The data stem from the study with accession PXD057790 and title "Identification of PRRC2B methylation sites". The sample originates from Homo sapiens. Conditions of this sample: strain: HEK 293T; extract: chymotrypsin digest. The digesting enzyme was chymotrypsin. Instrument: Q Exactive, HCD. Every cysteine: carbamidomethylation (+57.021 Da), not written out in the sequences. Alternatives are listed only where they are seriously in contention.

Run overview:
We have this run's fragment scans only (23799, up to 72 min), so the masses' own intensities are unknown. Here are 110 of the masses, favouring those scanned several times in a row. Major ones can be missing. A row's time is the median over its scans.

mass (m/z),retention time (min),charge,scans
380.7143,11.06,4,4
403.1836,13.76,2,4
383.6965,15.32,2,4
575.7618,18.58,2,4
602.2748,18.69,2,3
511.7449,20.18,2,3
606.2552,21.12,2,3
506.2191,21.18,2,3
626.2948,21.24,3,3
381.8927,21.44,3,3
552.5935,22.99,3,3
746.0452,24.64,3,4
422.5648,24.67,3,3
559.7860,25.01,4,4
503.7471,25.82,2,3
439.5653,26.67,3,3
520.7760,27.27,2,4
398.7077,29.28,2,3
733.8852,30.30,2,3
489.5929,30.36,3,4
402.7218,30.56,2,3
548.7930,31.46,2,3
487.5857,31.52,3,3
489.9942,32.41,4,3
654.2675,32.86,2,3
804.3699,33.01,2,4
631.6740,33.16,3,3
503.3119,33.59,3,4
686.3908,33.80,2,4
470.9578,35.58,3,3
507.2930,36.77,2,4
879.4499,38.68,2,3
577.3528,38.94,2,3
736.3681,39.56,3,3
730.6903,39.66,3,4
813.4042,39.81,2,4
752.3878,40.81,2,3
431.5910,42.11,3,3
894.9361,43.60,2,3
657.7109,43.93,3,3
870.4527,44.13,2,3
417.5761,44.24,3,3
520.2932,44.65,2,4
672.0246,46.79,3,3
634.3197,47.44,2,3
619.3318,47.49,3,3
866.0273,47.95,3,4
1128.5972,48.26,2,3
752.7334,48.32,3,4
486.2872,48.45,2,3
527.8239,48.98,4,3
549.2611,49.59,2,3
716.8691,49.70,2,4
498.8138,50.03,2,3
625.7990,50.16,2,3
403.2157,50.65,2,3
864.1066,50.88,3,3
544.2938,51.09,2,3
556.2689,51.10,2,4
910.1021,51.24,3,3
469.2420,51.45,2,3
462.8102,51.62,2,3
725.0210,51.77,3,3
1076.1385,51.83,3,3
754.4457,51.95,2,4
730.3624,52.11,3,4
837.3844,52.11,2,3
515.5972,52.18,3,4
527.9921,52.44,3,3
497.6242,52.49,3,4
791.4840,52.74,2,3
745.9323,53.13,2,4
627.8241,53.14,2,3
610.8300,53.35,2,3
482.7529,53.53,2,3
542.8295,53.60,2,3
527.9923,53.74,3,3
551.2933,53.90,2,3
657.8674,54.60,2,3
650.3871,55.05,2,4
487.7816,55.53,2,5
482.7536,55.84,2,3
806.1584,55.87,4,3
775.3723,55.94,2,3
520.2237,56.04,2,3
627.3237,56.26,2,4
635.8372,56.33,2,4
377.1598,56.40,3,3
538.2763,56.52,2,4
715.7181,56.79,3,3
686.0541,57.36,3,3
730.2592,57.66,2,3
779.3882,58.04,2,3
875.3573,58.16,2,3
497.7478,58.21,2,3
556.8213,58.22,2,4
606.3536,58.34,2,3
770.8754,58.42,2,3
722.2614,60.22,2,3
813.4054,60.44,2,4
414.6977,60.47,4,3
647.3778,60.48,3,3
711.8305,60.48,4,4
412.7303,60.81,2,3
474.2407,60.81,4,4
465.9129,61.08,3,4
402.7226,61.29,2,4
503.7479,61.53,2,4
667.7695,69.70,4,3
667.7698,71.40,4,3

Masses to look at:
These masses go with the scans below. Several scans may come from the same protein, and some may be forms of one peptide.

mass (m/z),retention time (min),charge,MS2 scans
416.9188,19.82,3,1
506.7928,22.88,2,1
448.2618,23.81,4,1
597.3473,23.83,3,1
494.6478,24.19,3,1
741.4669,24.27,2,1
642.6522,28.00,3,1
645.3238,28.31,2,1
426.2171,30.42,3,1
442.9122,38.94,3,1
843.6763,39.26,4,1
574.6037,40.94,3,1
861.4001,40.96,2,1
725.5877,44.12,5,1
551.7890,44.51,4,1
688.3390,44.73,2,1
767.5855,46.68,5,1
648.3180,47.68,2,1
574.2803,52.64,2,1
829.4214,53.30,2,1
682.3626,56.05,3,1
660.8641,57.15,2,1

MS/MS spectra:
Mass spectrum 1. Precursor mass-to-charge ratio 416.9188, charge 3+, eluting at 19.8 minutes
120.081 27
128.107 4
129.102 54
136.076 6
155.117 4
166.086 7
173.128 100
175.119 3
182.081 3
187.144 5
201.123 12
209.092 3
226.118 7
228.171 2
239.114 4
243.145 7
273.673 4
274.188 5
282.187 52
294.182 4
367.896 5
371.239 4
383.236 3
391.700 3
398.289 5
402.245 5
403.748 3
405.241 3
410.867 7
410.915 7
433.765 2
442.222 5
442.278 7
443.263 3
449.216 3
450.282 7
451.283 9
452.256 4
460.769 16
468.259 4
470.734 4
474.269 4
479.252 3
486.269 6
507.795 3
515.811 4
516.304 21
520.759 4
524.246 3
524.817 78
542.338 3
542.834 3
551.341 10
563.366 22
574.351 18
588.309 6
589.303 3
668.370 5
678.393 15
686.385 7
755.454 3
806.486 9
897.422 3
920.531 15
Annotated peaks: 166.086 is y1, 294.182 is y2, 450.282 is y3, 563.366 is y4, 282.187 is y4²⁺, 678.393 is y5, 806.486 is y6, 403.748 is y6²⁺, 920.531 is y7, 460.769 is y7²⁺, 524.817 is y8²⁺, 574.351 is y9²⁺, 383.236 is y9³⁺, 201.123 is b2, 443.263 is b4, 686.385 is b6, 542.338 is b9²⁺, 273.673 is y4-NH3²⁺, 452.256 is y7-NH3²⁺, 515.811 is y8-H2O²⁺, 516.304 is y8-NH3²⁺, 668.370 is b6-H2O, 173.128 is a2, 410.915 is precursor-H2O³⁺, 228.171 is internal-VK, 243.145 is internal-KN, 371.239 is internal-KNK, 398.289 is internal-IRK, 486.269 is internal-KNKD, 120.081 is immonium F
Likeliest peptide: TVKNKDIRKF (very high)
From: Large ribosomal subunit protein uL6 (RPL9, P32969)

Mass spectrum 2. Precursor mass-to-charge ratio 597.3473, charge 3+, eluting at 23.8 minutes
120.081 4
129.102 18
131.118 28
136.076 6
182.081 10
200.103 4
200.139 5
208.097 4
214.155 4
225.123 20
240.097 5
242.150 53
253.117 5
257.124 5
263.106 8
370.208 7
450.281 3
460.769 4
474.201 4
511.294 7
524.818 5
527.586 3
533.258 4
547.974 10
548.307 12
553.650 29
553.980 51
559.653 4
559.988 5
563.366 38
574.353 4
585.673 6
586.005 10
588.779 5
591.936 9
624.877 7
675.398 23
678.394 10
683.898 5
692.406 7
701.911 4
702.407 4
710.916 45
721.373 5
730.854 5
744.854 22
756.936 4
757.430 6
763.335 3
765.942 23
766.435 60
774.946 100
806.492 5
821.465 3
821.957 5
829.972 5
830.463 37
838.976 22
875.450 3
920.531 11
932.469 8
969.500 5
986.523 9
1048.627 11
Compared with scan 1, the neutral mass is about 541.29 Da heavier. The peaks in common include scan 1's y3, y4, y5, y6, y7, y7²⁺, y8²⁺ and y9²⁺.
Annotated peaks: 450.281 is y3, 563.366 is y4, 678.394 is y5, 806.492 is y6, 920.531 is y7, 460.769 is y7²⁺, 1048.627 is y8, 524.818 is y8²⁺, 574.353 is y9²⁺, 624.877 is y10²⁺, 675.398 is y11²⁺, 710.916 is y12²⁺, 774.946 is y13²⁺, 838.976 is y14²⁺, 559.653 is y14³⁺, 242.150 is b2, 370.208 is b3, 701.911 is y12-H2O²⁺, 702.407 is y12-NH3²⁺, 765.942 is y13-H2O²⁺, 766.435 is y13-NH3²⁺, 829.972 is y14-H2O²⁺, 830.463 is y14-NH3²⁺, 225.123 is b2-NH3, 548.307 is b10-NH3²⁺, 214.155 is a2, 200.103 is internal-QA, 257.124 is internal-QQ, 120.081 is immonium F, 559.988 is y14³⁺+i
Likeliest peptide: IQQATTVKNKDIRKF (very high)
From: Large ribosomal subunit protein uL6 (RPL9, P32969)

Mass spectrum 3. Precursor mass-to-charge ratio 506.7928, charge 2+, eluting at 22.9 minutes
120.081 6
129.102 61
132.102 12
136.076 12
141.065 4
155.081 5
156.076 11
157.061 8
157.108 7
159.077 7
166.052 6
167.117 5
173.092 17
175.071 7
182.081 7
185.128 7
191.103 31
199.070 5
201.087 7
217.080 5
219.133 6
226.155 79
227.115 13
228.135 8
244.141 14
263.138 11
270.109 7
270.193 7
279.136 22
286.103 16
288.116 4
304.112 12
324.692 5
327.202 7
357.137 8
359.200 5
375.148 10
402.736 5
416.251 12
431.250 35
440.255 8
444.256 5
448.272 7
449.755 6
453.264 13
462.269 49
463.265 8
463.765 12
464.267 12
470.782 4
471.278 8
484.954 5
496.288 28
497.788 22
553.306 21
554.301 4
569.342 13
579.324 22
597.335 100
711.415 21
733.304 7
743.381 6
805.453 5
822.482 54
Annotated peaks: 191.103 is y2, 416.251 is y4, 270.193 is b2, 496.288 is b4, 597.335 is b5, 822.482 is b7, 462.269 is b8²⁺, 173.092 is y2-H2O, 579.324 is b5-H2O, 805.453 is b7-NH3, 402.736 is b7-H2O²⁺, 453.264 is b8-H2O²⁺, 569.342 is a5, 497.788 is precursor-H2O²⁺, 327.202 is internal-TPK
Likeliest peptide: RLPETPKTA (very high)
From: Glycylpeptide N-tetradecanoyltransferase 1 (NMT1, P30419)

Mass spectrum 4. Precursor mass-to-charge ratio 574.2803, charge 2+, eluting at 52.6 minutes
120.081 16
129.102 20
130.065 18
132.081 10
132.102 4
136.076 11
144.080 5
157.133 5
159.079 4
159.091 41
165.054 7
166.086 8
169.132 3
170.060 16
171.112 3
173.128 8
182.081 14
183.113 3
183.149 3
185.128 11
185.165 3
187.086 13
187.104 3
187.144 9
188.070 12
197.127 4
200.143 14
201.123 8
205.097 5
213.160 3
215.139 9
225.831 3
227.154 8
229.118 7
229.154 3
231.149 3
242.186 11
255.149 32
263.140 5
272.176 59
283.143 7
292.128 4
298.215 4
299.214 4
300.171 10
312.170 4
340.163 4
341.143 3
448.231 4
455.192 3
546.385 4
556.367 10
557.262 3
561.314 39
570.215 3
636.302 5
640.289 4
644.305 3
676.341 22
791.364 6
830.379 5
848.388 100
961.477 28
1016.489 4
Annotated peaks: 205.097 is y1, 292.128 is y2, 448.231 is y3, 561.314 is y4, 676.341 is y5, 791.364 is y6, 848.388 is y7, 961.477 is y8, 300.171 is b2, 187.086 is y1-H2O, 830.379 is y7-H2O, 272.176 is a2, 171.112 is internal-LG, 201.123 is internal-DL-CO, 229.118 is internal-DL, 159.091 is immonium W
Likeliest peptide: WLGDDLRSW (very high)
From: Twinkle mtDNA helicase (TWNK, Q96RR1)

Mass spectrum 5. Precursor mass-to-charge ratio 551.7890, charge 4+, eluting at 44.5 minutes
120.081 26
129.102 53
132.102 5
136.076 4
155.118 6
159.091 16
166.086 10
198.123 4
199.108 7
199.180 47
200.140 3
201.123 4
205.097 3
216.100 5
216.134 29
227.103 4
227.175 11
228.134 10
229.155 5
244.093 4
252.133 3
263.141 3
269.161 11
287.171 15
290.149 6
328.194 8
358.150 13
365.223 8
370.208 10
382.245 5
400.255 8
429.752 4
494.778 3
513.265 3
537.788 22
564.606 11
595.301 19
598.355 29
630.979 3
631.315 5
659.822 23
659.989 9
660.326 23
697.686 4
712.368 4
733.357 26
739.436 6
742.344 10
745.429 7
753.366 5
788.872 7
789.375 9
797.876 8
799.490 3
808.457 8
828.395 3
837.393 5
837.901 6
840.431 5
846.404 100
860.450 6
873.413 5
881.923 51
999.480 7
Annotated peaks: 205.097 is y1, 429.752 is y6²⁺, 537.788 is y8²⁺, 595.301 is y9²⁺, 659.822 is y10²⁺, 733.357 is y11²⁺, 797.876 is y12²⁺, 846.404 is y13²⁺, 564.606 is y13³⁺, 881.923 is y14²⁺, 630.979 is y15³⁺, 659.989 is y16³⁺, 697.686 is y17³⁺, 227.175 is b2, 739.436 is b7, 788.872 is y12-H2O²⁺, 837.393 is y13-H2O²⁺, 873.413 is y14-NH3²⁺, 199.180 is a2, 198.123 is internal-SK-H2O, 199.108 is internal-PE-CO, 200.140 is internal-KA, 201.123 is internal-LS, 216.134 is internal-SK, 227.103 is internal-PE, 269.161 is internal-SKA-H2O, 287.171 is internal-SKA, 400.255 is internal-LSKA, 120.081 is immonium F, 159.091 is immonium W, 631.315 is y15³⁺+i, 660.326 is y10²⁺+i, 789.375 is y12-H2O²⁺+i, 837.901 is y13-H2O²⁺+i
Likeliest peptide: LLSKAPEFEDSEEVRRIW (very high)
From: Twinkle mtDNA helicase (TWNK, Q96RR1)

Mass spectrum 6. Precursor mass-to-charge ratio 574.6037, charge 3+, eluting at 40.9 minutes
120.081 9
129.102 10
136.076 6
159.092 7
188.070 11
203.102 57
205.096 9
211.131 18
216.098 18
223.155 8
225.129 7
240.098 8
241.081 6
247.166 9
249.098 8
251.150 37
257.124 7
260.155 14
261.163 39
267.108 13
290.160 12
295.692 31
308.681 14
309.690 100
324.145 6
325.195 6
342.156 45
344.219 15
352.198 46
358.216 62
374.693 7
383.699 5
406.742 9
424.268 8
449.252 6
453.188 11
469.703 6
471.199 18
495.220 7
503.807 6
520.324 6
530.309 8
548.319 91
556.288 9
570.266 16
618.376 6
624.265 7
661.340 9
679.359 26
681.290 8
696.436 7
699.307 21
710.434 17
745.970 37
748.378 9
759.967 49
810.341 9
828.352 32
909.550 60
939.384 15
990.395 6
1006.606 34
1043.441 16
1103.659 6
Annotated peaks: 205.096 is y1, 342.156 is y2, 471.199 is y3, 570.266 is y4, 699.307 is y5, 828.352 is y6, 1043.441 is y8, 251.150 is b2, 352.198 is b3, 449.252 is b4, 225.129 is b4²⁺, 548.319 is b5, 679.359 is b6, 383.699 is b7²⁺, 324.145 is y2-H2O, 453.188 is y3-H2O, 810.341 is y6-H2O, 939.384 is y7-NH3, 469.703 is y7-H2O²⁺, 530.309 is b5-H2O, 748.378 is b7-H2O, 374.693 is b7-H2O²⁺, 223.155 is a2, 520.324 is a5, 495.220 is internal-EVEH, 159.092 is immonium W
Likeliest peptide: HLTPVMSQEEVEHW (very high)
From: Glycylpeptide N-tetradecanoyltransferase 1 (NMT1, P30419)

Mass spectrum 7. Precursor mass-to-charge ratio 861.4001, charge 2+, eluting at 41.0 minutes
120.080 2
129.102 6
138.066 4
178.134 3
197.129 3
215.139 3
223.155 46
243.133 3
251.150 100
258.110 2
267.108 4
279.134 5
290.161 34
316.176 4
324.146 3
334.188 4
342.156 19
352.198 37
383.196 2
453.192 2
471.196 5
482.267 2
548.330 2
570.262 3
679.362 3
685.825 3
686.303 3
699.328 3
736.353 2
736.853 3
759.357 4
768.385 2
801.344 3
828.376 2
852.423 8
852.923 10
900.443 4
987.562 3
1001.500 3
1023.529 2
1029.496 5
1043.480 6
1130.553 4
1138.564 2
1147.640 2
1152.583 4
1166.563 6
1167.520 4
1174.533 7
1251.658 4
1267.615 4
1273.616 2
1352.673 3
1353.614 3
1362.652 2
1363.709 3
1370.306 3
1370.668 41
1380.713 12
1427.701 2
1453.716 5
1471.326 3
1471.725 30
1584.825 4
Same neutral mass as scan 6, at another charge and at about the same time. Shared peaks include that scan's b2, b3, b5, b6, y2, y3 and y4.
Annotated peaks: 342.156 is y2, 471.196 is y3, 570.262 is y4, 251.150 is b2, 352.198 is b3, 548.330 is b5, 679.362 is b6, 759.357 is b13²⁺, 324.146 is y2-H2O, 453.192 is y3-H2O, 334.188 is b3-H2O, 1362.652 is b12-H2O, 223.155 is a2, 197.129 is internal-PV, 215.139 is internal-LT, 258.110 is internal-QE, 267.108 is internal-EH
Likeliest peptide: HLTPVMSQEEVEHW (very high)
From: Glycylpeptide N-tetradecanoyltransferase 1 (NMT1, P30419)

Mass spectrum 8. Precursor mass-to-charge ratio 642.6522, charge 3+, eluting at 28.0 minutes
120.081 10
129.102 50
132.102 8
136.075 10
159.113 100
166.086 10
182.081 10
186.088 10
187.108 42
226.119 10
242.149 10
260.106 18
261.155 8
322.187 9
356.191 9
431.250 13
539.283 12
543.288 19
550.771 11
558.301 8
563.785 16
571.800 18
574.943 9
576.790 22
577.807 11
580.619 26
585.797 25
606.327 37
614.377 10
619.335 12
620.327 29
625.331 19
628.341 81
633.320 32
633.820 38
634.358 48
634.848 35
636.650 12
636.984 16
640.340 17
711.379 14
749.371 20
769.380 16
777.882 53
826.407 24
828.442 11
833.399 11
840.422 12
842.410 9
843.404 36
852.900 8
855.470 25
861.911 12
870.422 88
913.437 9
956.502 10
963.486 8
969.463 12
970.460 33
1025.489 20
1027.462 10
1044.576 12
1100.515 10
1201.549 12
Annotated peaks: 182.081 is y1, 640.340 is y5, 711.379 is y6, 356.191 is y6²⁺, 840.422 is y7, 969.463 is y8, 1201.549 is y10, 749.371 is y13²⁺, 777.882 is y14²⁺, 870.422 is y16²⁺, 580.619 is y16³⁺, 187.108 is b2, 833.399 is y15-NH3²⁺, 861.911 is y16-NH3²⁺, 226.119 is b3-H2O, 159.113 is a2, 636.650 is precursor-H2O³⁺, 136.075 is immonium Y, 636.984 is precursor-H2O³⁺+i
Likeliest peptide: SVGQGPAKTMEEASKRSY (very high)
From: Glycylpeptide N-tetradecanoyltransferase 1 (NMT1, P30419)

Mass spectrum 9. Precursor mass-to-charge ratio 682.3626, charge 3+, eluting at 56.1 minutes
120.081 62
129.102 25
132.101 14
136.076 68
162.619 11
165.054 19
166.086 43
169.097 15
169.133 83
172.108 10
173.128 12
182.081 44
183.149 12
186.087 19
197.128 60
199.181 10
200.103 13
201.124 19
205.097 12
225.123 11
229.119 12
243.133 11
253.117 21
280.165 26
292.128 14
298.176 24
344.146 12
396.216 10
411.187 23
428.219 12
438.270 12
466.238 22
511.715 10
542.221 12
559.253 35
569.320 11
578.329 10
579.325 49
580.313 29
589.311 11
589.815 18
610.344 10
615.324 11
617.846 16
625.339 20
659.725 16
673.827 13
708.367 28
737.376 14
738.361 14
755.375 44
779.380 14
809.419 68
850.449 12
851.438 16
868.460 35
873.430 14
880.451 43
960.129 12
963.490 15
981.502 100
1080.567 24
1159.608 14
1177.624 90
Annotated peaks: 182.081 is y1, 466.238 is y3, 579.325 is y4, 708.367 is y5, 809.419 is y6, 880.451 is y7, 981.502 is y8, 1080.567 is y9, 1177.624 is y10, 589.311 is y10²⁺, 200.103 is b2, 428.219 is b4, 559.253 is b5, 755.375 is b7, 868.460 is b8, 292.128 is y2-H2O, 963.490 is y8-H2O, 1159.608 is y10-H2O, 580.313 is y10-H2O²⁺, 411.187 is b4-NH3, 850.449 is b8-H2O, 851.438 is b8-NH3, 172.108 is a2, 169.133 is internal-PV-CO, 173.128 is internal-VT-CO, 197.128 is internal-PV, 201.124 is internal-VT, 225.123 is internal-EI-H2O, 229.119 is internal-LD, 243.133 is internal-EI, 280.165 is internal-PVT-H2O, 298.176 is internal-PVT, 136.076 is immonium Y
Likeliest peptide: QALDMPVLPVTATEIRQY (very high)
From: Twinkle mtDNA helicase (TWNK, Q96RR1)

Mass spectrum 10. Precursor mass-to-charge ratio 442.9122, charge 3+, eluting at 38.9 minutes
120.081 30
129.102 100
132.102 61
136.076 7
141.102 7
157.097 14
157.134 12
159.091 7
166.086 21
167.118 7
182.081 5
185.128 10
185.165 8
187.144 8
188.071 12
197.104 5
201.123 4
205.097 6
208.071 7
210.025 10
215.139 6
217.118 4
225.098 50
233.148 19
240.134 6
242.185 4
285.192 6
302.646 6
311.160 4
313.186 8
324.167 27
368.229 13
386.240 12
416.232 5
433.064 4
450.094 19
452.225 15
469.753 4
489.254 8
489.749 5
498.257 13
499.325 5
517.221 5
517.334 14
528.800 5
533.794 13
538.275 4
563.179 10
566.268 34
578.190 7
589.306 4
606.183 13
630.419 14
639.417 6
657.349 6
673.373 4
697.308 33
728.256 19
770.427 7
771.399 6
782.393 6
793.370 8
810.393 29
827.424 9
Annotated peaks: 132.102 is y1, 233.148 is y2, 517.334 is y5, 630.419 is y6, 225.098 is b2, 324.167 is b3, 452.225 is b4, 566.268 is b5, 697.308 is b6, 810.393 is b7, 498.257 is b9²⁺, 215.139 is y2-H2O, 499.325 is y5-H2O, 793.370 is b7-NH3, 489.254 is b9-H2O²⁺, 489.749 is b9-NH3²⁺, 589.306 is b11-H2O²⁺, 197.104 is a2, 538.275 is a5, 782.393 is a7, 129.102 is internal-GV-CO, 157.097 is internal-GV, 201.123 is internal-VT, 242.185 is internal-IK, 285.192 is internal-KGV, 386.240 is internal-KGVT
Likeliest peptide: SHVQNMIKGVTL (very high)
From: Large ribosomal subunit protein uL6 (RPL9, P32969)

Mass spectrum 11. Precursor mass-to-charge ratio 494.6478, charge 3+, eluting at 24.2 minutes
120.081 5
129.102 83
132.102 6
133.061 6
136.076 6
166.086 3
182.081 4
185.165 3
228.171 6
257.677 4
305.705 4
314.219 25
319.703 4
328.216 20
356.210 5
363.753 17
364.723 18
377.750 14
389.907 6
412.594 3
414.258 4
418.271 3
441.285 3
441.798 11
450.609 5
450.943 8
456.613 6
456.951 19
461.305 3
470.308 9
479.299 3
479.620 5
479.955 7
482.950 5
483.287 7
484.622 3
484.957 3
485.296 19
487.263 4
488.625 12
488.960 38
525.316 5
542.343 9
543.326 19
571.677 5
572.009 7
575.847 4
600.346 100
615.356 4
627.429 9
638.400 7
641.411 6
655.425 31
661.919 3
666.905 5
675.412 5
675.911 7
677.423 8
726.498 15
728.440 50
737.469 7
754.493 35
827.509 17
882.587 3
Annotated peaks: 132.102 is y1, 543.326 is y5, 600.346 is y6, 728.440 is y7, 364.723 is y7²⁺, 827.509 is y8, 414.258 is y8²⁺, 677.423 is y13²⁺, 542.343 is b5, 655.425 is b6, 328.216 is b6²⁺, 754.493 is b7, 377.750 is b7²⁺, 882.587 is b8, 441.798 is b8²⁺, 470.308 is b9²⁺, 356.210 is y7-NH3²⁺, 525.316 is b5-NH3, 638.400 is b6-NH3, 319.703 is b6-NH3²⁺, 737.469 is b7-NH3, 461.305 is b9-H2O²⁺, 627.429 is a6, 726.498 is a7, 228.171 is internal-VK
Likeliest peptide: KGRTVIVKGPRGTL (very high)
From: Large ribosomal subunit protein uL6 (RPL9, P32969)

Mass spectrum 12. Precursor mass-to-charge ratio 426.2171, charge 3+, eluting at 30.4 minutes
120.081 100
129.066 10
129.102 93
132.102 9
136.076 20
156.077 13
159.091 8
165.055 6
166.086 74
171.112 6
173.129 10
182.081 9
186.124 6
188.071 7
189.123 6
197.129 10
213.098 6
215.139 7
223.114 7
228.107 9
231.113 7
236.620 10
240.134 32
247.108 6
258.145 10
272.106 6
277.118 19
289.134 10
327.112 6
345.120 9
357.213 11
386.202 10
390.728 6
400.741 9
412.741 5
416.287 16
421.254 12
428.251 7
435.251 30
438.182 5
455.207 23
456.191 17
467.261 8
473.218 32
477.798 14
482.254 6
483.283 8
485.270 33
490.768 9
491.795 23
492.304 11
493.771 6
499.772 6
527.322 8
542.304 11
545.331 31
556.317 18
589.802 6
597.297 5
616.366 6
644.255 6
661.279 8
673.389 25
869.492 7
Annotated peaks: 132.102 is y1, 189.123 is y2, 416.287 is y4, 545.331 is y5, 616.366 is y6, 673.389 is y7, 289.134 is b2, 473.218 is b4, 661.279 is b6, 171.112 is y2-H2O, 527.322 is y5-H2O, 272.106 is b2-NH3, 455.207 is b4-H2O, 456.191 is b4-NH3, 228.107 is b4-H2O²⁺, 644.255 is b6-NH3, 327.112 is internal-CPS-H2O, 345.120 is internal-CPS, 357.213 is internal-EKV, 386.202 is internal-GAEK, 428.251 is internal-AEKV
Likeliest peptide: KCPSMGAEKVGL (very high)
From: Glycylpeptide N-tetradecanoyltransferase 1 (NMT1, P30419)

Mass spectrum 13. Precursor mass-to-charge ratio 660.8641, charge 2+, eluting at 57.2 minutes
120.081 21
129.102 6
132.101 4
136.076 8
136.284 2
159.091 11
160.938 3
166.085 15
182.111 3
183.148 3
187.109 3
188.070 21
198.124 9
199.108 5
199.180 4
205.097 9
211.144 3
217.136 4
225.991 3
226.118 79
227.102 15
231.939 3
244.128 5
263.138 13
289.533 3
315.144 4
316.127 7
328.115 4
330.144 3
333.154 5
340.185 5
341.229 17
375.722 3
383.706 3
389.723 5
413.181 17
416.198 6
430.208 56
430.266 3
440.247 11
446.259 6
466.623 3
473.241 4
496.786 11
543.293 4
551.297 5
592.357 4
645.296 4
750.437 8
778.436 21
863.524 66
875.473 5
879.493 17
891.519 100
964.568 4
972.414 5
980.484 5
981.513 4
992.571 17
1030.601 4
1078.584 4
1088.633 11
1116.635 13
Annotated peaks: 205.097 is y1, 333.154 is y2, 430.208 is y3, 543.293 is y4, 341.229 is b3, 592.357 is b6, 778.436 is b7, 389.723 is b7²⁺, 891.519 is b8, 446.259 is b8²⁺, 1116.635 is b10, 315.144 is y2-H2O, 316.127 is y2-NH3, 413.181 is y3-NH3, 750.437 is a7, 863.524 is a8, 1088.633 is a10, 551.297 is internal-PPGWL, 159.091 is immonium W
Likeliest peptide: ALRPPGWLPQW (very high)
From: Glycylpeptide N-tetradecanoyltransferase 1 (NMT1, P30419)

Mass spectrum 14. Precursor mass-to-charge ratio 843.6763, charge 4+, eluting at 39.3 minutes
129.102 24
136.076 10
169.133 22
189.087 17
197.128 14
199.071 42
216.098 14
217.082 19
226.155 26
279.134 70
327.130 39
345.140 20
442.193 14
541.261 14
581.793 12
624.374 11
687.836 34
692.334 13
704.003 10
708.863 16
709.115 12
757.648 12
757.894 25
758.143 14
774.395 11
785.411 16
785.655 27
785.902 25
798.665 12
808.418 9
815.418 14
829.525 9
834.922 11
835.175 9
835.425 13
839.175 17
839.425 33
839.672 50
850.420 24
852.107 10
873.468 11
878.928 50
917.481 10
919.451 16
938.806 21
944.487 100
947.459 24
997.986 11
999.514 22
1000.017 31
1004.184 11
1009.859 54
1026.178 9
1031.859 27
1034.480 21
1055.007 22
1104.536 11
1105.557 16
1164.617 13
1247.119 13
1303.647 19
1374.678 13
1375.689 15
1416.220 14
Annotated peaks: 279.134 is y2, 692.334 is y5, 919.451 is y7, 1034.480 is y8, 581.793 is y9²⁺, 1374.678 is y11, 687.836 is y11²⁺, 850.420 is y14²⁺, 878.928 is y15²⁺, 947.459 is y16²⁺, 997.986 is y17²⁺, 1055.007 is y18²⁺, 1104.536 is y19²⁺, 1247.119 is y22²⁺, 1303.647 is y23²⁺, 1416.220 is y25²⁺, 944.487 is y25³⁺, 1009.859 is y27³⁺, 757.648 is y27⁴⁺, 217.082 is b2, 345.140 is b3, 442.193 is b4, 541.261 is b5, 1164.617 is b11, 808.418 is b15²⁺, 999.514 is b19²⁺, 1105.557 is b21²⁺, 1031.859 is b28³⁺, 199.071 is b2-H2O, 327.130 is b3-H2O, 189.087 is a2, 839.175 is precursor-H2O⁴⁺, 839.425 is precursor-NH3⁴⁺, 169.133 is internal-PV-CO, 197.128 is internal-PV, 216.098 is internal-NT, 226.155 is internal-PK, 624.374 is internal-PKLGEV, 136.076 is immonium Y, 757.894 is y27⁴⁺+i, 758.143 is y27⁴⁺+2i, 839.672 is precursor-NH3⁴⁺+i, 1000.017 is b19²⁺+i, 1375.689 is y11+i
Likeliest peptide: DTQPVPKLGEVVNTHGPVEPDKDNIRQEPY (very high)
From: Glycylpeptide N-tetradecanoyltransferase 1 (NMT1, P30419)

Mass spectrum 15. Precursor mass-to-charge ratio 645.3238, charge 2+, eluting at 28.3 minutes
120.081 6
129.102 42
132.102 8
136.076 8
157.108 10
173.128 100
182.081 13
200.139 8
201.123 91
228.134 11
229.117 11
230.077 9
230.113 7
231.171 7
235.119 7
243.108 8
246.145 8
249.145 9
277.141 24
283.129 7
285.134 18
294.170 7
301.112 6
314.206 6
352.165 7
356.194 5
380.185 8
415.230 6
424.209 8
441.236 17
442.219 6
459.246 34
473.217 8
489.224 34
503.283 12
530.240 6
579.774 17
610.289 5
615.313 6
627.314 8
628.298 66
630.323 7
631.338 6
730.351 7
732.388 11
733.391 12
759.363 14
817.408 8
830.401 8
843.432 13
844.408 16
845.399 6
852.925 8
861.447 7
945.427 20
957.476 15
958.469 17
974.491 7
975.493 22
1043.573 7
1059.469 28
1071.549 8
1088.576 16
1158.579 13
Annotated peaks: 132.102 is y1, 231.171 is y2, 415.230 is b5, 630.323 is b7, 759.363 is b8, 380.185 is b8²⁺, 830.401 is b9, 945.427 is b10, 473.217 is b10²⁺, 1059.469 is b11, 530.240 is b11²⁺, 579.774 is b12²⁺
Likeliest peptide: GSAKASQEADNVL (high)
From: Twinkle mtDNA helicase (TWNK, Q96RR1)
Probable second peptide in the scan: TVINQTQKENL, charge 2, m/z 644.35; its peaks: 201.123 is b2, 246.145 is y2, 314.206 is b3, 503.283 is y4, 631.338 is y5, 732.388 is y6, 974.491 is y8

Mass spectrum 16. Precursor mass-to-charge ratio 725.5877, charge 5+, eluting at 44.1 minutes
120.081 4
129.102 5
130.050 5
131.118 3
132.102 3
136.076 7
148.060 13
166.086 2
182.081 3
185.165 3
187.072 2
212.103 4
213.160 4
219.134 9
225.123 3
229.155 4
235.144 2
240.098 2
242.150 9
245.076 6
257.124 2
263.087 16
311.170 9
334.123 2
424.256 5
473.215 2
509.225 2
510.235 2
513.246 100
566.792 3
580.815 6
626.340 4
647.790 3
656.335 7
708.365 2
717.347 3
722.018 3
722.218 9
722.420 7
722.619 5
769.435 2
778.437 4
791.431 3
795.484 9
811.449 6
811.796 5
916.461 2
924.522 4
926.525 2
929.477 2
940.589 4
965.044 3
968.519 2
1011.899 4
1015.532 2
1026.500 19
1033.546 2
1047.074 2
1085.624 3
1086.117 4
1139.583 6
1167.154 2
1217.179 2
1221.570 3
Annotated peaks: 148.060 is y1, 263.087 is y2, 334.123 is y3, 242.150 is b2, 1085.624 is b19²⁺, 1167.154 is b20²⁺, 778.437 is b20³⁺, 1011.899 is b27³⁺, 130.050 is y1-H2O, 245.076 is y2-H2O, 225.123 is b2-NH3, 120.081 is immonium F, 136.076 is immonium Y, 1086.117 is b19²⁺+i
Likeliest peptide: IQQATTVKNKDIRKFLDGIYVSEKGTVQQADE at M+1 (high)
From: Large ribosomal subunit protein uL6 (RPL9, P32969)

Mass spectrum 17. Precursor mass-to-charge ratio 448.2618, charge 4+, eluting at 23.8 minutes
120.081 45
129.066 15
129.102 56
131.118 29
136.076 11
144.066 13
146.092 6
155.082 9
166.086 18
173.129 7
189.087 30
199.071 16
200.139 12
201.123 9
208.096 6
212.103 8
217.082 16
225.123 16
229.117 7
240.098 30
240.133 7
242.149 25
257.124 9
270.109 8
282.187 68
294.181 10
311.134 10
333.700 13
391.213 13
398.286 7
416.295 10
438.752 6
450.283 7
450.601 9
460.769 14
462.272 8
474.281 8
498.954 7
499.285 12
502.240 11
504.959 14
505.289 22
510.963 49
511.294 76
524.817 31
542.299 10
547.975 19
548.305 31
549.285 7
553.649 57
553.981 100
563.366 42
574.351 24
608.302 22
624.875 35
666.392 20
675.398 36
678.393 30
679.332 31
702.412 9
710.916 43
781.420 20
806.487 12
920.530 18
Same neutral mass as scan 2, at another charge and at about the same time. Shared peaks include scan 2's y6, y7, y7²⁺, y8²⁺, y9²⁺, y10²⁺, y11²⁺ and y12²⁺.
Annotated peaks: 166.086 is y1, 294.181 is y2, 450.283 is y3, 563.366 is y4, 282.187 is y4²⁺, 678.393 is y5, 806.487 is y6, 920.530 is y7, 460.769 is y7²⁺, 524.817 is y8²⁺, 574.351 is y9²⁺, 624.875 is y10²⁺, 675.398 is y11²⁺, 450.601 is y11³⁺, 710.916 is y12²⁺, 474.281 is y12³⁺, 242.149 is b2, 666.392 is y11-H2O²⁺, 225.123 is b2-NH3, 548.305 is b10-NH3²⁺, 173.129 is internal-TV-CO, 201.123 is internal-TV, 229.117 is internal-DI, 257.124 is internal-QQ, 398.286 is internal-IRK, 120.081 is immonium F
Likeliest peptide: IQQATTVKNKDIRKF (very high)
From: Large ribosomal subunit protein uL6 (RPL9, P32969)

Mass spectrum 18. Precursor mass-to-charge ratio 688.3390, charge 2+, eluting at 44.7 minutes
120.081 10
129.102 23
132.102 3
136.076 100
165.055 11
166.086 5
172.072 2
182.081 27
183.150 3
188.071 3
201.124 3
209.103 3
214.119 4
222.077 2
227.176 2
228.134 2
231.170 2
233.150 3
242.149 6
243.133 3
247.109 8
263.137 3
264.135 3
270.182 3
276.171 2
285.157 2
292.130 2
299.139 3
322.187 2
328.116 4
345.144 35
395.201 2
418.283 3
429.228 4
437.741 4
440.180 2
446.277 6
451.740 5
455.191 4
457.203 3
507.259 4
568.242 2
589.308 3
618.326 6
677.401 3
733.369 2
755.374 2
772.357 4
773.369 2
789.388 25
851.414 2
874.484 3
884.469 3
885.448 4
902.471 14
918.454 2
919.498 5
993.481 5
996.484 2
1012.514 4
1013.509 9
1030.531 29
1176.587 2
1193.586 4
Annotated peaks: 182.081 is y1, 345.144 is y2, 276.171 is b2, 446.277 is b4, 618.326 is b6, 789.388 is b8, 395.201 is b8²⁺, 902.471 is b9, 451.740 is b9²⁺, 1030.531 is b10, 1193.586 is b11, 455.191 is y3-H2O, 772.357 is b8-NH3, 884.469 is b9-H2O, 885.448 is b9-NH3, 1012.514 is b10-H2O, 1013.509 is b10-NH3, 507.259 is b10-NH3²⁺, 418.283 is a4, 874.484 is a9, 172.072 is internal-GN, 228.134 is internal-NL, 242.149 is internal-LQ, 264.135 is internal-QY-CO, 285.157 is internal-GNL, 292.130 is internal-QY, 120.081 is immonium F, 136.076 is immonium Y
Likeliest peptide: KFGIGDGNLQYY at M+1 (very high)
From: Glycylpeptide N-tetradecanoyltransferase 1 (NMT1, P30419) (or a close relative)

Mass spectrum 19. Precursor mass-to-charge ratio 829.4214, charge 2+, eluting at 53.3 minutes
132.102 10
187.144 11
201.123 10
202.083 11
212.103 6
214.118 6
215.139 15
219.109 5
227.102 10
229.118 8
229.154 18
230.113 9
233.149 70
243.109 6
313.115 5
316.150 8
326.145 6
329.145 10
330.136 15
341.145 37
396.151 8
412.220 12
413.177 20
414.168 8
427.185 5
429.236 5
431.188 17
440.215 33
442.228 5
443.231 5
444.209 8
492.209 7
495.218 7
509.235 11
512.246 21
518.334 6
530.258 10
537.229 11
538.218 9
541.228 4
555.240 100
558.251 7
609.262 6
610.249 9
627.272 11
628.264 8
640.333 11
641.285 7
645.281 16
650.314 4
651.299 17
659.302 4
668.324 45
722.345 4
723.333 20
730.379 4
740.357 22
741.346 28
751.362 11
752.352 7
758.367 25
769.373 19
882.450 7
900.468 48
Annotated peaks: 132.102 is y1, 233.149 is y2, 900.468 is y8, 202.083 is b2, 431.188 is b4, 530.258 is b5, 645.281 is b6, 758.367 is b7, 215.139 is y2-H2O, 882.450 is y8-H2O, 313.115 is b3-NH3, 413.177 is b4-H2O, 512.246 is b5-H2O, 627.272 is b6-H2O, 740.357 is b7-H2O, 741.346 is b7-NH3, 316.150 is internal-TVD, 329.145 is internal-NVD, 341.145 is internal-PEN, 429.236 is internal-TVDI, 440.215 is internal-PENV, 442.228 is internal-NVDI, 444.209 is internal-QTVD, 555.240 is internal-PENVD, 668.324 is internal-PENVDI
Likeliest peptide: SNQTVDIPENVDITL (very high)
From: Large ribosomal subunit protein uL6 (RPL9, P32969)

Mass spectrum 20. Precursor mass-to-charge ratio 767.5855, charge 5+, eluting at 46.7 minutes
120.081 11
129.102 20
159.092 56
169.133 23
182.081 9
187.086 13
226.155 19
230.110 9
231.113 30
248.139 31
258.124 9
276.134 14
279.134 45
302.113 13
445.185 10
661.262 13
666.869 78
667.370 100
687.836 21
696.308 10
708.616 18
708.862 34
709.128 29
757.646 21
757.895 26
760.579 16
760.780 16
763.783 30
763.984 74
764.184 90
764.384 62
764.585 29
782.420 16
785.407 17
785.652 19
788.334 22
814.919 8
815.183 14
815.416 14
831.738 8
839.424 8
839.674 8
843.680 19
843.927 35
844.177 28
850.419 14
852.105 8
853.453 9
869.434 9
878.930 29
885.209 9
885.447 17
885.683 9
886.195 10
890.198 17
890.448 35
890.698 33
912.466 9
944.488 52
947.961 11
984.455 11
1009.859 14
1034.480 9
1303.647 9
Annotated peaks: 182.081 is y1, 279.134 is y2, 687.836 is y11²⁺, 850.419 is y14²⁺, 878.930 is y15²⁺, 831.738 is y22³⁺, 1303.647 is y23²⁺, 869.434 is y23³⁺, 944.488 is y25³⁺, 1009.859 is y27³⁺, 276.134 is b2, 258.124 is b2-H2O, 445.185 is b3-NH3, 661.262 is b5-NH3, 788.334 is b6-H2O, 984.455 is b8-H2O, 248.139 is a2, 763.783 is precursor-H2O⁵⁺, 763.984 is precursor-NH3⁵⁺, 120.081 is immonium F, 159.092 is immonium W, 764.184 is precursor-NH3⁵⁺+i, 764.384 is precursor-NH3⁵⁺+2i, 764.585 is precursor-NH3⁵⁺+3i
Likeliest peptide: QFWDTQPVPKLGEVVNTHGPVEPDKDNIRQEPY at M+1 (high)
From: Glycylpeptide N-tetradecanoyltransferase 1 (NMT1, P30419)

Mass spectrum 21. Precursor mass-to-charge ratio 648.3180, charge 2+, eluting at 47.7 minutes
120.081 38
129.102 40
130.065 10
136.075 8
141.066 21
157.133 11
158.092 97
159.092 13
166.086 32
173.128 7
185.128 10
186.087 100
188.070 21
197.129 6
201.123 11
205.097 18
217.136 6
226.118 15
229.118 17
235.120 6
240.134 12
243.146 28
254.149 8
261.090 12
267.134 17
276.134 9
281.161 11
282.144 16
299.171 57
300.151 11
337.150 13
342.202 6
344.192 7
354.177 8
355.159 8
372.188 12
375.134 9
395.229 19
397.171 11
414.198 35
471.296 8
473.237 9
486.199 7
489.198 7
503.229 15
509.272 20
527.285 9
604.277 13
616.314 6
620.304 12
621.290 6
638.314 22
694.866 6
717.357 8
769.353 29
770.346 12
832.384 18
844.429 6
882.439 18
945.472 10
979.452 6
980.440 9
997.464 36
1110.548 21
Annotated peaks: 166.086 is y1, 267.134 is y2, 395.229 is y3, 509.272 is y4, 638.314 is y5, 769.353 is y6, 882.439 is y7, 997.464 is y8, 1110.548 is y9, 186.087 is b2, 299.171 is b3, 414.198 is b4, 527.285 is b5, 620.304 is y5-H2O, 621.290 is y5-NH3, 979.452 is y8-H2O, 980.440 is y8-NH3, 281.161 is b3-H2O, 282.144 is b3-NH3, 397.171 is b4-NH3, 770.346 is b7-NH3, 158.092 is a2, 157.133 is internal-AL-CO, 185.128 is internal-AL, 201.123 is internal-LD-CO, 229.118 is internal-LD, 243.146 is internal-NK, 261.090 is internal-ME, 342.202 is internal-LDL, 344.192 is internal-NKT, 354.177 is internal-ENK-H2O, 372.188 is internal-ENK, 375.134 is internal-MEN, 473.237 is internal-ENKT, 489.198 is internal-DLME, 503.229 is internal-MENK, 120.081 is immonium F
Likeliest peptide: NALDLMENKTF (very high)
From: Glycylpeptide N-tetradecanoyltransferase 1 (NMT1, P30419) (or a close relative)

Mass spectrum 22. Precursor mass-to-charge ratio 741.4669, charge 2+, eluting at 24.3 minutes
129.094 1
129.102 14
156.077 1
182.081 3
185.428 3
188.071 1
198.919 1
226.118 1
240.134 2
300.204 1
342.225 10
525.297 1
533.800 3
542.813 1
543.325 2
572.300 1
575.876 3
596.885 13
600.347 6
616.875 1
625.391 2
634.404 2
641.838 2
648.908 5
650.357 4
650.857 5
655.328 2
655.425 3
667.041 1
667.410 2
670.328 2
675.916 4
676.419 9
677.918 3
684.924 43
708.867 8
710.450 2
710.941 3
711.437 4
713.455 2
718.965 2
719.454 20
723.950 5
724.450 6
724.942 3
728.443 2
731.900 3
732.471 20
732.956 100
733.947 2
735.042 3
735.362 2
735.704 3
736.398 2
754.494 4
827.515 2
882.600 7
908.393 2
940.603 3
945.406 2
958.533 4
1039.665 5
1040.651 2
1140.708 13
The same neutral mass as scan 11, at another charge and at about the same time. Recurring here: that scan's b6, b7, y5, y6, y7 and y8.
Annotated peaks: 543.325 is y5, 600.347 is y6, 728.443 is y7, 827.515 is y8, 940.603 is y9, 1039.665 is y10, 1140.708 is y11, 648.908 is y12²⁺, 342.225 is b3, 655.425 is b6, 754.494 is b7, 596.885 is b11²⁺, 625.391 is b12²⁺, 675.916 is b13²⁺, 667.410 is b13-NH3²⁺, 732.471 is precursor-H2O²⁺, 732.956 is precursor-NH3²⁺
Likeliest peptide: KGRTVIVKGPRGTL (very high)
From: Large ribosomal subunit protein uL6 (RPL9, P32969)

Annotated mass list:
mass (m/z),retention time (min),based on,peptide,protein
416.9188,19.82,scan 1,TVKNKDIRKF,RPL9
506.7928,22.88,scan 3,RLPETPKTA,NMT1
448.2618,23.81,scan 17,IQQATTVKNKDIRKF,RPL9
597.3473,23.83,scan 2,IQQATTVKNKDIRKF,RPL9
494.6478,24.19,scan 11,KGRTVIVKGPRGTL,RPL9
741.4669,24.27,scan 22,KGRTVIVKGPRGTL,RPL9
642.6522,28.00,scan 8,SVGQGPAKTMEEASKRSY,NMT1
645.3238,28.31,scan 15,GSAKASQEADNVL,TWNK
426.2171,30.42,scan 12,KCPSMGAEKVGL,NMT1
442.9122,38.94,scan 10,SHVQNMIKGVTL,RPL9
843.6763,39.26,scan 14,DTQPVPKLGEVVNTHGPVEPDKDNIRQEPY,NMT1
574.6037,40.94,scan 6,HLTPVMSQEEVEHW,NMT1
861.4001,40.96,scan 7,HLTPVMSQEEVEHW,NMT1
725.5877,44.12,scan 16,IQQATTVKNKDIRKFLDGIYVSEKGTVQQADE at M+1,RPL9
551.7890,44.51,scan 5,LLSKAPEFEDSEEVRRIW,TWNK
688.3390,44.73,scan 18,KFGIGDGNLQYY at M+1,NMT1 (or a close relative)
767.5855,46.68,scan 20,QFWDTQPVPKLGEVVNTHGPVEPDKDNIRQEPY at M+1,NMT1
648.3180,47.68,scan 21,NALDLMENKTF,NMT1 (or a close relative)
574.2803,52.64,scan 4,WLGDDLRSW,TWNK
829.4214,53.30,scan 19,SNQTVDIPENVDITL,RPL9
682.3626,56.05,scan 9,QALDMPVLPVTATEIRQY,TWNK
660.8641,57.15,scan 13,ALRPPGWLPQW,NMT1

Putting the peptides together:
- Scans 1, 2, 10, 11, 16, 17, 19 and 22: 6 peptides of Large ribosomal subunit protein uL6 (RPL9, P32969). These scans cover residues 6-34, 75-86 and 161-192 of its 192 residues.
- Scans 3, 6, 7, 8, 12, 13, 14, 18, 20 and 21: 9 peptides of Glycylpeptide N-tetradecanoyltransferase 1 (NMT1, P30419). These scans cover residues 100-150, 200-210, 328-336, 361-374, 451-461, 466-477 and 482-493 of its 496 residues. 2 of the peptides could also come from a close relative.
- Scans 4, 5, 9 and 15: 4 peptides of Twinkle mtDNA helicase (TWNK, Q96RR1). These scans cover residues 46-63, 141-158, 307-315 and 575-587 of its 684 residues.